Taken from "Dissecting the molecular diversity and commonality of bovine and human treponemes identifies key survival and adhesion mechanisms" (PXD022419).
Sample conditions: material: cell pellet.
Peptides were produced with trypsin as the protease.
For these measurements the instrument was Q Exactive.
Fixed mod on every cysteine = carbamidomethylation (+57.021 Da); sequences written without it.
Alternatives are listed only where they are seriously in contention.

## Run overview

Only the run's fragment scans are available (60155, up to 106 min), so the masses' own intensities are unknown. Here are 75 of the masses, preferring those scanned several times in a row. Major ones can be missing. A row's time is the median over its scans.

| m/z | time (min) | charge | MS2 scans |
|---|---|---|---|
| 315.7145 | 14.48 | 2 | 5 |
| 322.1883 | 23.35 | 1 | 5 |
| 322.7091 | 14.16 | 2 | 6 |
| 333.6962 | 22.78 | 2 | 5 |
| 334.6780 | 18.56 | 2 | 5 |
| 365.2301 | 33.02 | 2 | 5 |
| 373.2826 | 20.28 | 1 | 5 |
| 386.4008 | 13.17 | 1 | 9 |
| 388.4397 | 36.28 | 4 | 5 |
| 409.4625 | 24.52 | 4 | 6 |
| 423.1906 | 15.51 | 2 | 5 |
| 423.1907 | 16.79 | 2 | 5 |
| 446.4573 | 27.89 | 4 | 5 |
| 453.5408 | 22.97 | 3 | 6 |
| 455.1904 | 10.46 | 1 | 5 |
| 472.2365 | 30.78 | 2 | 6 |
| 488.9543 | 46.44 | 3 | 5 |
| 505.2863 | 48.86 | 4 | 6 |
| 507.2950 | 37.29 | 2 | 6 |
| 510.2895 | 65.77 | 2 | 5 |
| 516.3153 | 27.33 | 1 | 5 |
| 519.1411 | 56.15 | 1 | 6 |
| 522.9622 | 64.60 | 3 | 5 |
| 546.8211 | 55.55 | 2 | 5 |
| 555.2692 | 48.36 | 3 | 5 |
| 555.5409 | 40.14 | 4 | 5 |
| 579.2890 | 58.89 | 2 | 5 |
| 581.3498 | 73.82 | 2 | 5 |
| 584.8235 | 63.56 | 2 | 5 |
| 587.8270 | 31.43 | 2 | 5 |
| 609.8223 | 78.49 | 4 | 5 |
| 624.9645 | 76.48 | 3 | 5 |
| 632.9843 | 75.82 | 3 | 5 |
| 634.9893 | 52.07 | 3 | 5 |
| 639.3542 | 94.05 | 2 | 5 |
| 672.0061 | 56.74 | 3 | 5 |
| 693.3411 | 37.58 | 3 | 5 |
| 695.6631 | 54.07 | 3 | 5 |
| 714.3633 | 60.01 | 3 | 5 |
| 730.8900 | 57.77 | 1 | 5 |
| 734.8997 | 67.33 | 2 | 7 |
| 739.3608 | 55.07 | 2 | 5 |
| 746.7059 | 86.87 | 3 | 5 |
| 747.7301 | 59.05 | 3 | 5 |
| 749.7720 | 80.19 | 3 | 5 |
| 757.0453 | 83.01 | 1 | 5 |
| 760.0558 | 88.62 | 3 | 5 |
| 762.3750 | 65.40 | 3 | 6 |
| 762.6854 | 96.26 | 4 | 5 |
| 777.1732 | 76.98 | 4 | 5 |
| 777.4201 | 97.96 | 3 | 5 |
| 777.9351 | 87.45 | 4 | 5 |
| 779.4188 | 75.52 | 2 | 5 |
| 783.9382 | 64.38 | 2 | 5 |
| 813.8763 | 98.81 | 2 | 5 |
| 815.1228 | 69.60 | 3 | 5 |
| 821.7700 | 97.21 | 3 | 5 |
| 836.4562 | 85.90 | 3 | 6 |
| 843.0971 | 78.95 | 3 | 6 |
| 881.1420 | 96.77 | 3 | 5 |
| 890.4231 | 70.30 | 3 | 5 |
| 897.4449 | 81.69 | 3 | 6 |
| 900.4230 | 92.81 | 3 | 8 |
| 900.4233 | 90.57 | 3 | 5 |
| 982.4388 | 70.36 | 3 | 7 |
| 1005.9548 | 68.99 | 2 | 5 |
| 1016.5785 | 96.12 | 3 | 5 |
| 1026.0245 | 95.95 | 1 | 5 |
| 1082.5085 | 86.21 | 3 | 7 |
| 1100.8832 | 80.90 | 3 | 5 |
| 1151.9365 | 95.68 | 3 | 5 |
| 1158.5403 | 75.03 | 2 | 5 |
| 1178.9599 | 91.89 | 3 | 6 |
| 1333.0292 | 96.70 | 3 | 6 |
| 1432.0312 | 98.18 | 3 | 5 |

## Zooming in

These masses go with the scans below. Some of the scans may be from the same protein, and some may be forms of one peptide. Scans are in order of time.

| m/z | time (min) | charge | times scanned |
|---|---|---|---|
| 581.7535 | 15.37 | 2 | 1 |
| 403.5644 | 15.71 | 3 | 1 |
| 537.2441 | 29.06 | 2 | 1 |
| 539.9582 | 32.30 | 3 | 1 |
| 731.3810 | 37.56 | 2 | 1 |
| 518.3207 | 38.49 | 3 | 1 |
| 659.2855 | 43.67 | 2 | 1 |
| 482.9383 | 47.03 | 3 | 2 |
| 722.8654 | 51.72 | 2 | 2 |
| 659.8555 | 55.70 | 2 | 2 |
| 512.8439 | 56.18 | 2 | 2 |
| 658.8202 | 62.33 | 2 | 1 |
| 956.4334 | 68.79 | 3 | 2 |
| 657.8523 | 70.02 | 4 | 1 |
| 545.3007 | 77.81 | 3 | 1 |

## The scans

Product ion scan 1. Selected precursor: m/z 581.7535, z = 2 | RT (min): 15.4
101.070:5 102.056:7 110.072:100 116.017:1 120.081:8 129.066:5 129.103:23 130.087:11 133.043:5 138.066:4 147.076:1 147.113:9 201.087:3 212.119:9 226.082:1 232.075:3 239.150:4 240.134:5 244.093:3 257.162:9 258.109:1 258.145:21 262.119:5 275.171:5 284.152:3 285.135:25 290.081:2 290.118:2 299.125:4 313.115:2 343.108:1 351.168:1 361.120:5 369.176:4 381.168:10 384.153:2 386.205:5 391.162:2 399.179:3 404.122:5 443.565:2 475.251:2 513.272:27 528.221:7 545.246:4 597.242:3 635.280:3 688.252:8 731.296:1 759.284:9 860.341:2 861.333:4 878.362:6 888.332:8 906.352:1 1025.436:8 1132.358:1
Proposed peptide: HFNECAEQK (confidence 0.99)
Annotation: [(147.113, "y(1) +K"), (275.171, "y(2) +Q"), (475.251, "y(4) +AE"), (635.280, "y(5) +C"), (878.362, "y(7) +NE"), (1025.436, "y(8) +F"), (285.135, "b(2) +HF"), (399.179, "b(3) +N"), (528.221, "b(4) +E"), (688.252, "b(5) +C"), (759.284, "b(6) +A"), (888.332, "b(7) +E"), (129.103, "y(1)-H2O"), (130.087, "y(1)-NH3"), (257.162, "y(2)-H2O"), (258.145, "y(2)-NH3"), (386.205, "y(3)-H2O"), (381.168, "b(3)-H2O"), (731.296, "a(6)"), (860.341, "a(7)"), (201.087, "internal-AE"), (226.082, "internal-NE-H2O"), (232.075, "internal-CA"), (244.093, "internal-NE"), (258.109, "internal-EQ"), (262.119, "internal-FN"), (290.081, "internal-EC"), (343.108, "internal-ECA-H2O"), (361.120, "internal-ECA"), (391.162, "internal-FNE"), (404.122, "internal-NEC"), (101.070, "imm Q"), (102.056, "imm E"), (110.072, "imm H"), (120.081, "imm F"), (133.043, "imm C(cam)")]

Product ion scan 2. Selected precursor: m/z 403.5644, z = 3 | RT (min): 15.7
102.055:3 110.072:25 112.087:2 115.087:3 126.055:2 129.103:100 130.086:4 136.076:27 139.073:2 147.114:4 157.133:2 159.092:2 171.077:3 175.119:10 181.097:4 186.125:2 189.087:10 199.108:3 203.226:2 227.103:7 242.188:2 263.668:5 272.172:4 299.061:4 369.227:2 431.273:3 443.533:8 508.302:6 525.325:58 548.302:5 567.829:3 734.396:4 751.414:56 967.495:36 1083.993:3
Proposed peptide: IKSEPEPRPR (confidence 0.99)
Annotation: [(175.119, "y(1) +R"), (272.172, "y(2) +P"), (525.325, "y(4) +PR"), (751.414, "y(6) +PE"), (967.495, "y(8) +SE"), (548.302, "y(9)++ +K"), (242.188, "b(2) +IK"), (508.302, "y(4)-NH3"), (734.396, "y(6)-NH3"), (199.108, "internal-EP-CO"), (227.103, "internal-EP"), (102.055, "imm E"), (112.087, "imm R-NH3")]

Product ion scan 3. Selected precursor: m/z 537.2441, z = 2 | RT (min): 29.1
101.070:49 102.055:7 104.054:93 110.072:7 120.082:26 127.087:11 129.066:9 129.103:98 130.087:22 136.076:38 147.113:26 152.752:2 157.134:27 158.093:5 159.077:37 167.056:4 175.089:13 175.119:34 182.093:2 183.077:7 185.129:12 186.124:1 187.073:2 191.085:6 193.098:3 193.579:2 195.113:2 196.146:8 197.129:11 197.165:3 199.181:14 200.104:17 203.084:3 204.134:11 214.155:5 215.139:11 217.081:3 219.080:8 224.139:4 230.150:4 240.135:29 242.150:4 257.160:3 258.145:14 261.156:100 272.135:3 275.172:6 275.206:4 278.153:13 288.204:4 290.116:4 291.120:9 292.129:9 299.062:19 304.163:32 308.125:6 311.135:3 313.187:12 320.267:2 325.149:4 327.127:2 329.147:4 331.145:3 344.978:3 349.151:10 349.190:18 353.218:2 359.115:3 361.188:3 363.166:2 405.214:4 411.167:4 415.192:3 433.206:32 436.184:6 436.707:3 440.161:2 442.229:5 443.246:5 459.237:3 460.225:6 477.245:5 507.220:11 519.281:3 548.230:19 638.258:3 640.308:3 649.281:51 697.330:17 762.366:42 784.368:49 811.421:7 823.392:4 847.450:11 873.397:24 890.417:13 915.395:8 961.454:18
Proposed peptide: SAMSGYQAMK (confidence 0.99)
Annotation: [(147.113, "y(1) +K"), (278.153, "y(2) +M"), (349.190, "y(3) +A"), (477.245, "y(4) +Q"), (640.308, "y(5) +Y"), (697.330, "y(6) +G"), (784.368, "y(7) +S"), (915.395, "y(8) +M"), (159.077, "b(2) +SA"), (290.116, "b(3) +M"), (129.103, "y(1)-H2O"), (130.087, "y(1)-NH3"), (459.237, "y(4)-H2O"), (460.225, "y(4)-NH3"), (308.125, "internal-SGY"), (331.145, "internal-QAM"), (349.151, "internal-GYQ"), (363.166, "internal-YQA"), (436.184, "internal-SGYQ"), (101.070, "imm Q"), (104.054, "imm M"), (136.076, "imm Y")]
Likely also present: LAQLTDEER, 2+, precursor 537.78. Ions: y(1) 175.119, b(2) 185.129, y(2) 304.163, b(3) 313.187, y(3) 433.206, y(4) 548.230, y(5) 649.281, y(6) 762.366, y(7) 890.417, y(8) 961.454

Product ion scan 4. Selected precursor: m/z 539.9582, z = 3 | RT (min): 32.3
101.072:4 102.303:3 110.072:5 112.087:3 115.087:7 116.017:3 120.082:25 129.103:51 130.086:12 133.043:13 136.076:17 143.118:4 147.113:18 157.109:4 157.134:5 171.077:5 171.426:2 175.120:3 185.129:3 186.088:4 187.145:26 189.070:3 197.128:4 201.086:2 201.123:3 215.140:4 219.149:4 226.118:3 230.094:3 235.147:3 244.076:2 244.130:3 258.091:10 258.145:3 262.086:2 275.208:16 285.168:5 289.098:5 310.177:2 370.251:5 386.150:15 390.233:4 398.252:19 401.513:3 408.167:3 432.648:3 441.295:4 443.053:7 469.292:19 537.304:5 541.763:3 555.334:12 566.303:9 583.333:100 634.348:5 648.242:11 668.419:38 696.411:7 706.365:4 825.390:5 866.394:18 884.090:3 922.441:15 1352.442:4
Proposed peptide: RQLANLPCQFDKK (confidence 0.99)
Annotation: [(147.113, "y(1) +K"), (275.208, "y(2) +K"), (390.233, "y(3) +D"), (537.304, "y(4) +F"), (825.390, "y(6) +CQ"), (922.441, "y(7) +P"), (285.168, "b(2) +RQ"), (398.252, "b(3) +L"), (469.292, "b(4) +A"), (235.147, "b(4)++"), (583.333, "b(5) +N"), (696.411, "b(6) +L"), (129.103, "y(1)-H2O"), (130.086, "y(1)-NH3"), (566.303, "b(5)-NH3"), (370.251, "a(3)"), (441.295, "a(4)"), (555.334, "a(5)"), (668.419, "a(6)"), (157.134, "internal-LA-CO"), (185.129, "internal-LA"), (186.088, "internal-AN"), (230.094, "internal-PC-CO"), (244.130, "internal-DK"), (258.091, "internal-PC"), (289.098, "internal-CQ"), (386.150, "internal-PCQ"), (648.242, "internal-PCQFD"), (101.072, "imm Q"), (112.087, "imm R-NH3"), (120.082, "imm F"), (133.043, "imm C(cam)")]

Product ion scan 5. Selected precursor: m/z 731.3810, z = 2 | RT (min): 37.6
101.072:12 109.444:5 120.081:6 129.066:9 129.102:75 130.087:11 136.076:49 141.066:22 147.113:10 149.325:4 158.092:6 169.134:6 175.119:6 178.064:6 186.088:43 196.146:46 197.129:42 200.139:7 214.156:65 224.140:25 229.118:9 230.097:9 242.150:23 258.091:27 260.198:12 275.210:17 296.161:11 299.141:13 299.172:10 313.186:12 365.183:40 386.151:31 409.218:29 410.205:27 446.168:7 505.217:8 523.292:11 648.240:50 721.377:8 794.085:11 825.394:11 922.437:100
Against scan 4, this peptide measures about 156.11 Da lighter. Shared peaks include that scan's y(1), y(2), y(6) and y(7). Moved by the same mass: scan 4's b(3) to 242.150 (b(2) here), b(4) to 313.186 (b(3) here).
Proposed peptide: QLANLPCQFDKK (confidence 0.99)
Annotation: [(147.113, "y(1) +K"), (275.210, "y(2) +K"), (825.394, "y(6)"), (922.437, "y(7) +P"), (242.150, "b(2) +QL"), (313.186, "b(3) +A"), (129.102, "y(1)-H2O"), (130.087, "y(1)-NH3"), (224.140, "b(2)-H2O"), (296.161, "b(3)-NH3"), (409.218, "b(4)-H2O"), (410.205, "b(4)-NH3"), (523.292, "b(5)-NH3"), (101.072, "a(1)"), (214.156, "a(2)"), (299.172, "internal-LAN"), (386.151, "internal-PCQ"), (648.240, "internal-PCQFD"), (120.081, "imm F")]

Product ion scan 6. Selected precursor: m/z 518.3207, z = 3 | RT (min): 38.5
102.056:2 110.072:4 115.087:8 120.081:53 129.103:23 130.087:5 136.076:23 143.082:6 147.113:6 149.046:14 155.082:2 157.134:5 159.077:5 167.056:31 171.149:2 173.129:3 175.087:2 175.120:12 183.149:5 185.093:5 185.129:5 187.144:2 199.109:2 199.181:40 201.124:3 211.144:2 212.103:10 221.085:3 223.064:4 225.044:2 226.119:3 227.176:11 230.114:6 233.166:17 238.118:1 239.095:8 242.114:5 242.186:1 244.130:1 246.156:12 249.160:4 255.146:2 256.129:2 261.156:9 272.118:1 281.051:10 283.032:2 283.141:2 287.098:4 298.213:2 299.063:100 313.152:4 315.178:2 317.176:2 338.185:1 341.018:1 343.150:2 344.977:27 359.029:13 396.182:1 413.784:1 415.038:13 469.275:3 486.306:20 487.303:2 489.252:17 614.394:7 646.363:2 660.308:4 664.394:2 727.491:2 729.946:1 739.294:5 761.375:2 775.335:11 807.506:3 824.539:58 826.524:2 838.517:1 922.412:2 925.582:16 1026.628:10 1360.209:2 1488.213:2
Proposed peptide: IIAASATTPLKPTIR (confidence 0.99)
Annotation: [(175.120, "y(1) +R"), (486.306, "y(4) +PTI"), (614.394, "y(5) +K"), (727.491, "y(6) +L"), (824.539, "y(7) +P"), (925.582, "y(8) +T"), (1026.628, "y(9) +T"), (227.176, "b(2) +II"), (298.213, "b(3) +A"), (469.275, "y(4)-NH3"), (807.506, "y(7)-NH3"), (199.181, "a(2)"), (212.103, "internal-AAS-H2O"), (230.114, "internal-AAS")]

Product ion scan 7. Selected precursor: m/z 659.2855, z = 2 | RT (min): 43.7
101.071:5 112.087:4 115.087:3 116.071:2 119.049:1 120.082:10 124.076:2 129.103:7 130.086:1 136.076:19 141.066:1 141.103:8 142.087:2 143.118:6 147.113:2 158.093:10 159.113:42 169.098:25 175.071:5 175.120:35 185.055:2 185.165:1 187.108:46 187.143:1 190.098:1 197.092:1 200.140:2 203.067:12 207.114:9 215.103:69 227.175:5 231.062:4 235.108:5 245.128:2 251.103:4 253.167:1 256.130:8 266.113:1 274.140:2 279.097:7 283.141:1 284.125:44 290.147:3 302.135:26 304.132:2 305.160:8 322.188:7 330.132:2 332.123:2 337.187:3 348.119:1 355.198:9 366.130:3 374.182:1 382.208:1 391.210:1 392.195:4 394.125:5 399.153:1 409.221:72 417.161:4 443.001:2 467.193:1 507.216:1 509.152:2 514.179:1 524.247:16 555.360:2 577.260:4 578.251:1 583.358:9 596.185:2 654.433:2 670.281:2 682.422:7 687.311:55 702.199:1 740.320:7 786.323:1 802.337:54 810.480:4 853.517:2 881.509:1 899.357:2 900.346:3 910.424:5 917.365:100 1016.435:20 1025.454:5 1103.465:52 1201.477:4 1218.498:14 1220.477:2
Proposed peptide: VDSVDDYDSFR (confidence 0.99)
Annotation: [(175.120, "y(1) +R"), (322.188, "y(2) +F"), (409.221, "y(3) +S"), (524.247, "y(4) +D"), (687.311, "y(5) +Y"), (802.337, "y(6) +D"), (917.365, "y(7) +D"), (1016.435, "y(8) +V"), (1103.465, "y(9) +S"), (1218.498, "y(10) +D"), (215.103, "b(2) +VD"), (302.135, "b(3) +S"), (158.093, "y(1)-NH3"), (305.160, "y(2)-NH3"), (391.210, "y(3)-H2O"), (392.195, "y(3)-NH3"), (507.216, "y(4)-NH3"), (670.281, "y(5)-NH3"), (899.357, "y(7)-H2O"), (900.346, "y(7)-NH3"), (1201.477, "y(10)-NH3"), (197.092, "b(2)-H2O"), (284.125, "b(3)-H2O"), (187.108, "a(2)"), (274.140, "a(3)"), (175.071, "internal-DS-CO"), (185.055, "internal-DS-H2O"), (203.067, "internal-DS"), (207.114, "internal-SF-CO"), (231.062, "internal-DD"), (235.108, "internal-SF"), (251.103, "internal-DY-CO"), (279.097, "internal-DY"), (330.132, "internal-VDD"), (348.119, "internal-YDS-H2O"), (366.130, "internal-YDS"), (394.125, "internal-DDY"), (417.161, "internal-DSVD"), (509.152, "internal-DDYD"), (112.087, "imm R-NH3"), (120.082, "imm F"), (136.076, "imm Y")]

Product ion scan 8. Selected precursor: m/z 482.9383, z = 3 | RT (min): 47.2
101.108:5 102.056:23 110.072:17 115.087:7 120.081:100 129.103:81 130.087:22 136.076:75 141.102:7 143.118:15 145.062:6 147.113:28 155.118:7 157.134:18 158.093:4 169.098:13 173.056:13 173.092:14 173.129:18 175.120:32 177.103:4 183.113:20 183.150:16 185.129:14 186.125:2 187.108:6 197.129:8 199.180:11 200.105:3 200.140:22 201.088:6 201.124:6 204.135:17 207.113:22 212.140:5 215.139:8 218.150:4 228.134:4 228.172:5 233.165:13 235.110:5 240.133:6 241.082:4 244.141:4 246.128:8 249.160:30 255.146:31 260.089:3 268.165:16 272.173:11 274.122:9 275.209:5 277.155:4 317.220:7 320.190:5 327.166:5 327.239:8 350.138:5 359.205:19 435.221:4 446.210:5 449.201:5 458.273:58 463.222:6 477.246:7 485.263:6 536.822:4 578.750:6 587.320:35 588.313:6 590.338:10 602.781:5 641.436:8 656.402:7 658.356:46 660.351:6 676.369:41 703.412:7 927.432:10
Proposed peptide: KVVSFDIAEVSPR (confidence 0.99)
Annotation: [(175.120, "y(1) +R"), (272.173, "y(2) +P"), (359.205, "y(3) +S"), (458.273, "y(4) +V"), (587.320, "y(5) +E"), (658.356, "y(6) +A"), (228.172, "b(2) +KV"), (327.239, "b(3) +V"), (676.369, "b(6) +SFD"), (158.093, "y(1)-NH3"), (255.146, "y(2)-NH3"), (435.221, "y(8)-NH3++"), (155.118, "b(3)-H2O++"), (101.108, "a(1)"), (350.138, "internal-SFD"), (449.201, "internal-VSFD"), (463.222, "internal-SFDI"), (102.056, "imm E"), (120.081, "imm F")]

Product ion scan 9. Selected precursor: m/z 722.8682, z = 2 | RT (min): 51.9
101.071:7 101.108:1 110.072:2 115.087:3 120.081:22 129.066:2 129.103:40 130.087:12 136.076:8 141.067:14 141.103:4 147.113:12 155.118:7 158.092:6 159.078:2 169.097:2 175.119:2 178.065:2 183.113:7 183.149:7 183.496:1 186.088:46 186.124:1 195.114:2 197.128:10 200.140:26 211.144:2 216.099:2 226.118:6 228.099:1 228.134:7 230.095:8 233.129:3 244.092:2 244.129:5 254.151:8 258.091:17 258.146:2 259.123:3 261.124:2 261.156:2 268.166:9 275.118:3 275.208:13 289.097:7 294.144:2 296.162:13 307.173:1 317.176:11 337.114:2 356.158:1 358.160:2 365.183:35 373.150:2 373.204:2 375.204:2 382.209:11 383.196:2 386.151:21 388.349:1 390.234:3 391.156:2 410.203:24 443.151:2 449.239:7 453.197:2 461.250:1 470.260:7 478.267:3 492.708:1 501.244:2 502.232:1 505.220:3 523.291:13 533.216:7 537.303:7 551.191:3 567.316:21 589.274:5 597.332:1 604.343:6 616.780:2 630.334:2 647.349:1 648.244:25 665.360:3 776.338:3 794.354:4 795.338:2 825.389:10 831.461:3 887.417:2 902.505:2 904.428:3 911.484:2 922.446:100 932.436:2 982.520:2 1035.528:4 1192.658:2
Relative to scan 5, the neutral mass is about 17.03 Da lighter. Shared peaks include scan 5's y(1), y(2), y(6) and y(7). Moved by the same mass: scan 5's b(3) to 296.162.
Proposed peptide: (-17.03)-QLANLPCQFDKK (confidence 0.99)
Annotation: [(147.113, "y(1) +K"), (275.208, "y(2) +K"), (390.234, "y(3) +D"), (537.303, "y(4) +F"), (665.360, "y(5) +Q"), (825.389, "y(6) +C"), (922.446, "y(7) +P"), (1035.528, "y(8) +L"), (296.162, "b(3) +(-17.03)-QLA"), (410.203, "b(4) +N"), (523.291, "b(5) +L"), (129.103, "y(1)-H2O"), (130.087, "y(1)-NH3"), (373.204, "y(3)-NH3"), (647.349, "y(5)-H2O"), (904.428, "y(7)-H2O"), (197.128, "a(2)"), (268.166, "a(3)"), (382.209, "a(4)"), (386.151, "internal-PCQ"), (533.216, "internal-PCQF"), (551.191, "internal-CQFD"), (648.244, "internal-PCQFD"), (776.338, "internal-PCQFDK"), (101.071, "imm Q"), (101.108, "imm K"), (120.081, "imm F")]

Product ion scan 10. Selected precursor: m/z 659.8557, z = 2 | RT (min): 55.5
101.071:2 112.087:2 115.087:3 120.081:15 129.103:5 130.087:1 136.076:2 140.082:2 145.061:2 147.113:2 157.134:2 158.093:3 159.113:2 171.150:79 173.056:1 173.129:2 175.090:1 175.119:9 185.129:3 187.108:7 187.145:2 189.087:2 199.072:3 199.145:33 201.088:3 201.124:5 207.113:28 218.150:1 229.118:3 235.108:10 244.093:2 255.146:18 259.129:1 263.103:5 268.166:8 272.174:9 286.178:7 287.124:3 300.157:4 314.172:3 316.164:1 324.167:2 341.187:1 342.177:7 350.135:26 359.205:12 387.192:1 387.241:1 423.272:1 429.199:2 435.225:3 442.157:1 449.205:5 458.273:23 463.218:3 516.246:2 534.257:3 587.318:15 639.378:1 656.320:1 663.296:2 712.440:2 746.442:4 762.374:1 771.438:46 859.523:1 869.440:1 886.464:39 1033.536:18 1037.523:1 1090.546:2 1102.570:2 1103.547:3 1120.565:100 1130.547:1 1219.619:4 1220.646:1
Against scan 8, this peptide measures about 128.10 Da lighter. The peaks in common include scan 8's y(1), y(2), y(3), y(4) and y(5). Moved by the same mass: scan 8's b(3) to 199.145 (b(2) here).
Proposed peptide: VVSFDIAEVSPR (confidence 0.99)
Annotation: [(175.119, "y(1) +R"), (272.174, "y(2) +P"), (359.205, "y(3) +S"), (458.273, "y(4) +V"), (587.318, "y(5) +E"), (771.438, "y(7) +IA"), (886.464, "y(8) +D"), (1033.536, "y(9) +F"), (1120.565, "y(10) +S"), (199.145, "b(2) +VV"), (286.178, "b(3) +S"), (158.093, "y(1)-NH3"), (255.146, "y(2)-NH3"), (342.177, "y(3)-NH3"), (869.440, "y(8)-NH3"), (435.225, "y(8)-NH3++"), (1103.547, "y(10)-NH3"), (268.166, "b(3)-H2O"), (171.150, "a(2)"), (157.134, "internal-IA-CO"), (159.113, "internal-VS-CO"), (185.129, "internal-IA"), (187.108, "internal-VS"), (201.088, "internal-AE"), (201.124, "internal-DI-CO"), (207.113, "internal-SF-CO"), (229.118, "internal-DI"), (235.108, "internal-SF"), (263.103, "internal-FD"), (300.157, "internal-DIA"), (314.172, "internal-IAE"), (350.135, "internal-SFD"), (429.199, "internal-DIAE"), (449.205, "internal-VSFD"), (463.218, "internal-SFDI"), (112.087, "imm R-NH3"), (120.081, "imm F")]

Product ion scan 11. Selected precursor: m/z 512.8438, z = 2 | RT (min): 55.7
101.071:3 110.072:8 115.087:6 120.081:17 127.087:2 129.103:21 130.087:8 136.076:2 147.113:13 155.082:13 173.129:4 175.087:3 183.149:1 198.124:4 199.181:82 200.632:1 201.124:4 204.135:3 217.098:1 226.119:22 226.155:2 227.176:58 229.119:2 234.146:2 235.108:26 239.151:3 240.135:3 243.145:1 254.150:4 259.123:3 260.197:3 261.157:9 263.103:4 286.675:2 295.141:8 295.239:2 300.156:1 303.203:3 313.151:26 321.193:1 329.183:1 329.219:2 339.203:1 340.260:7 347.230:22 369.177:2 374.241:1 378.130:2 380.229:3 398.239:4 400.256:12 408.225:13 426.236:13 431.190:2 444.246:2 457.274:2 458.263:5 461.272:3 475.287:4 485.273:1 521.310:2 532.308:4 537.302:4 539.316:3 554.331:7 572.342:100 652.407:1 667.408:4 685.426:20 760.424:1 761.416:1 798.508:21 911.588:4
Proposed peptide: ILLLPQSLK (confidence 0.99)
Annotation: [(147.113, "y(1) +K"), (260.197, "y(2) +L"), (347.230, "y(3) +S"), (475.287, "y(4) +Q"), (572.342, "y(5) +P"), (286.675, "y(5)++"), (685.426, "y(6) +L"), (798.508, "y(7) +L"), (911.588, "y(8) +L"), (227.176, "b(2) +IL"), (340.260, "b(3) +L"), (129.103, "y(1)-H2O"), (130.087, "y(1)-NH3"), (329.219, "y(3)-H2O"), (457.274, "y(4)-H2O"), (458.263, "y(4)-NH3"), (554.331, "y(5)-H2O"), (199.181, "a(2)"), (173.129, "internal-SL-CO"), (198.124, "internal-PQ-CO"), (201.124, "internal-SL"), (226.119, "internal-PQ"), (295.141, "internal-PQS-H2O"), (313.151, "internal-PQS"), (329.183, "internal-QSL"), (339.203, "internal-LPQ"), (426.236, "internal-LPQS"), (101.071, "imm Q")]

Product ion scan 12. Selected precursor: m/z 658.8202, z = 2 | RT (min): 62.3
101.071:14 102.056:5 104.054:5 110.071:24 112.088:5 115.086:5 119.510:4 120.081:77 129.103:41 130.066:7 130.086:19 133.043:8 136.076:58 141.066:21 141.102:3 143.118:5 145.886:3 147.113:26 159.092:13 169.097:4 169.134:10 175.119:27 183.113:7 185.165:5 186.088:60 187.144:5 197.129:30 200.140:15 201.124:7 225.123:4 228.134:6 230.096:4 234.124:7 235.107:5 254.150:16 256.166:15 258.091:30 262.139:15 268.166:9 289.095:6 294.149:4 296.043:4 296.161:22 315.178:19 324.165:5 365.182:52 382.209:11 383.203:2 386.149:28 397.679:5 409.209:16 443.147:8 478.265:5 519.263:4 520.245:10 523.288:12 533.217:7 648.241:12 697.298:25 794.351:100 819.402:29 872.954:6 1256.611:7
Against scan 9, this peptide measures about 128.10 Da lighter. Recurring here: that scan's b(3), b(5) and y(1). Moved by the same mass: scan 9's y(3) to 262.139 (y(2) here), y(4) to 409.209 (y(3) here), y(6) to 697.298 (y(5) here), y(7) to 794.351 (y(6) here).
Proposed peptide: (-17.03)-QLANLPCQFDK (confidence 0.99)
Annotation: [(147.113, "y(1) +K"), (262.139, "y(2) +D"), (409.209, "y(3) +F"), (697.298, "y(5) +CQ"), (794.351, "y(6) +P"), (397.679, "y(6)++"), (225.123, "b(2) +(-17.03)-QL"), (296.161, "b(3) +A"), (523.288, "b(5) +NL"), (129.103, "y(1)-H2O"), (130.086, "y(1)-NH3"), (520.245, "y(4)-NH3"), (197.129, "a(2)"), (268.166, "a(3)"), (386.149, "internal-PCQ"), (533.217, "internal-PCQF"), (648.241, "internal-PCQFD"), (101.071, "imm Q"), (120.081, "imm F"), (133.043, "imm C(cam)")]

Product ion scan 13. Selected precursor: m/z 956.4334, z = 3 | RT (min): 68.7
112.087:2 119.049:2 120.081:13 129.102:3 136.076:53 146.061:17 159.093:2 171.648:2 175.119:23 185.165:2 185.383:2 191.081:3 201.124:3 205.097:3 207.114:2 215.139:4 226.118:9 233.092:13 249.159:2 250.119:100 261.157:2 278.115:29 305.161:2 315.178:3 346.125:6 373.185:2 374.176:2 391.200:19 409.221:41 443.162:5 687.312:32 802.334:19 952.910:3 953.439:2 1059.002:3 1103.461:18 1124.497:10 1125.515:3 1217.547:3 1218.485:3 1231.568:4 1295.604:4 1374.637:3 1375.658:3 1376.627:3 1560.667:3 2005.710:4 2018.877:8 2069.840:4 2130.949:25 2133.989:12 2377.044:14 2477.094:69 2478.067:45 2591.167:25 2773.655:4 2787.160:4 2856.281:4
Relative to scan 7, the neutral mass is about 1549.72 Da heavier. Shared peaks include that scan's y(1), y(3), y(5), y(6), y(9) and y(10).
Proposed peptide: NYITEDLNSWTGRVDSVDDYDSFR (confidence 0.90)
Annotation: [(175.119, "y(1) +R"), (409.221, "y(3) +SF"), (687.312, "y(5) +YD"), (802.334, "y(6) +D"), (1103.461, "y(9) +SVD"), (1218.485, "y(10) +D"), (952.910, "y(16)++"), (2018.877, "y(17) +N"), (2477.094, "y(21)"), (1295.604, "y(22)++ +I"), (278.115, "b(2) +NY"), (391.200, "b(3) +I"), (305.161, "y(2)-NH3"), (373.185, "b(3)-H2O"), (374.176, "b(3)-NH3"), (1376.627, "b(12)-H2O"), (250.119, "a(2)"), (215.139, "internal-IT"), (315.178, "internal-TGR"), (346.125, "internal-TED"), (112.087, "imm R-NH3"), (120.081, "imm F"), (136.076, "imm Y"), (159.093, "imm W")]

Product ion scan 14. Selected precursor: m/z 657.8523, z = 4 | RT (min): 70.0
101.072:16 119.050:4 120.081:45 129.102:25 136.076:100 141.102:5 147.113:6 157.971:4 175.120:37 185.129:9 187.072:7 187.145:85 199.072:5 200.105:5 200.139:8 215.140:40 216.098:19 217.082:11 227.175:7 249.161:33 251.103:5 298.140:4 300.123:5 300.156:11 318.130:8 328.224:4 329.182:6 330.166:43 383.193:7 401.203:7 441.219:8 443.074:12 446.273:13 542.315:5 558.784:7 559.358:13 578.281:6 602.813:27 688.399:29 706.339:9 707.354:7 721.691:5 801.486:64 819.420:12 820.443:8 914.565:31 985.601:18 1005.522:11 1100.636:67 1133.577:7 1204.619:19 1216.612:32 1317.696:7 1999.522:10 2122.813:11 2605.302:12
Proposed peptide: YITDTLLYTNIIAQSVLQHHER (confidence 0.99)
Annotation: [(175.120, "y(1) +R"), (441.219, "y(3) +HE"), (578.281, "y(4) +H"), (706.339, "y(5) +Q"), (819.420, "y(6) +L"), (1005.522, "y(8) +SV"), (1133.577, "y(9) +Q"), (1204.619, "y(10) +A"), (602.813, "y(10)++"), (1317.696, "y(11) +I"), (707.354, "b(6)"), (820.443, "b(7) +L"), (401.203, "y(6)-H2O++"), (558.784, "y(9)-NH3++"), (249.161, "a(2)"), (318.130, "internal-TDT"), (328.224, "internal-TLL"), (329.182, "internal-TNI"), (101.072, "imm Q"), (136.076, "imm Y")]
Likely also present: TLDALIELGITR, 2+, precursor 657.89. Ions: b(2) 215.140, b(3) 330.166, y(4) 446.273, y(5) 559.358, y(6) 688.399, y(7) 801.486, y(8) 914.565, y(9) 985.601, y(10) 1100.636

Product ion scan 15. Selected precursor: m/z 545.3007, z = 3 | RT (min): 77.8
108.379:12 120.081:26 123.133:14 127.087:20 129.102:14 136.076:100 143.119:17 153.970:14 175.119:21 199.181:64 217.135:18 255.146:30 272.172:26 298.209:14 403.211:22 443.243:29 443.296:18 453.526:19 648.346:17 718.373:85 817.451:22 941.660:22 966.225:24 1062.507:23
Proposed peptide: IIAVADAYVAMLMPR (confidence 0.90)
Annotation: [(175.119, "y(1) +R"), (272.172, "y(2) +P"), (403.211, "y(3) +M"), (718.373, "y(6) +AML"), (298.209, "b(3) +IIA"), (817.451, "b(8)"), (255.146, "y(2)-NH3"), (199.181, "a(2)"), (136.076, "imm Y")]

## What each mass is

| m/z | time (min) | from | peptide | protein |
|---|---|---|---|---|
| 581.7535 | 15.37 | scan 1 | HFNECAEQK | hutG |
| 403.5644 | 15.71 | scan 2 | IKSEPEPRPR | HD domain protein (A0A0B7GVN4) |
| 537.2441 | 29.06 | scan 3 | SAMSGYQAMK | HD domain protein (A0A0B7GVN4) |
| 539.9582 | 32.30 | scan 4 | RQLANLPCQFDKK | hutG |
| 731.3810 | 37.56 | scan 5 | QLANLPCQFDKK | hutG |
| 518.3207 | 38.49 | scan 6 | IIAASATTPLKPTIR | HD domain protein (A0A0B7GVN4) |
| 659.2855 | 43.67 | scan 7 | VDSVDDYDSFR | hutG |
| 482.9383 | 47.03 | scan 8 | KVVSFDIAEVSPR | hutG |
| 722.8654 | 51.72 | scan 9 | (-17.03)-QLANLPCQFDKK | hutG |
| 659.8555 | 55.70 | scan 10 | VVSFDIAEVSPR | hutG |
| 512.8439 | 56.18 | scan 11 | ILLLPQSLK | HD domain protein (A0A0B7GVN4) |
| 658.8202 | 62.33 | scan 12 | (-17.03)-QLANLPCQFDK | hutG |
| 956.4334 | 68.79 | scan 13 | NYITEDLNSWTGRVDSVDDYDSFR | hutG |
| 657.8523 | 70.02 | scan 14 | YITDTLLYTNIIAQSVLQHHER | HD domain protein (A0A0B7GVN4) |
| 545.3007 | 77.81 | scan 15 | IIAVADAYVAMLMPR | HD domain protein (A0A0B7GVN4) |

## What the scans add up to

- Scans 1, 4, 5, 7, 8, 9, 10, 12 and 13: 8 peptides of Formimidoylglutamase (hutG, A0AAE6M9M9, Treponema phagedenis). These scans cover residues 4-27, 80-92, 149-157 and 296-308 of its 334 residues.
- Scans 2, 3, 6, 11, 14 and 15: 6 peptides of HD domain protein (TPHV1_50014, A0A0B7GVN4, Treponema phagedenis). These scans cover residues 95-104, 117-125, 261-282, 303-317, 321-330 and 371-385 of its 426 residues.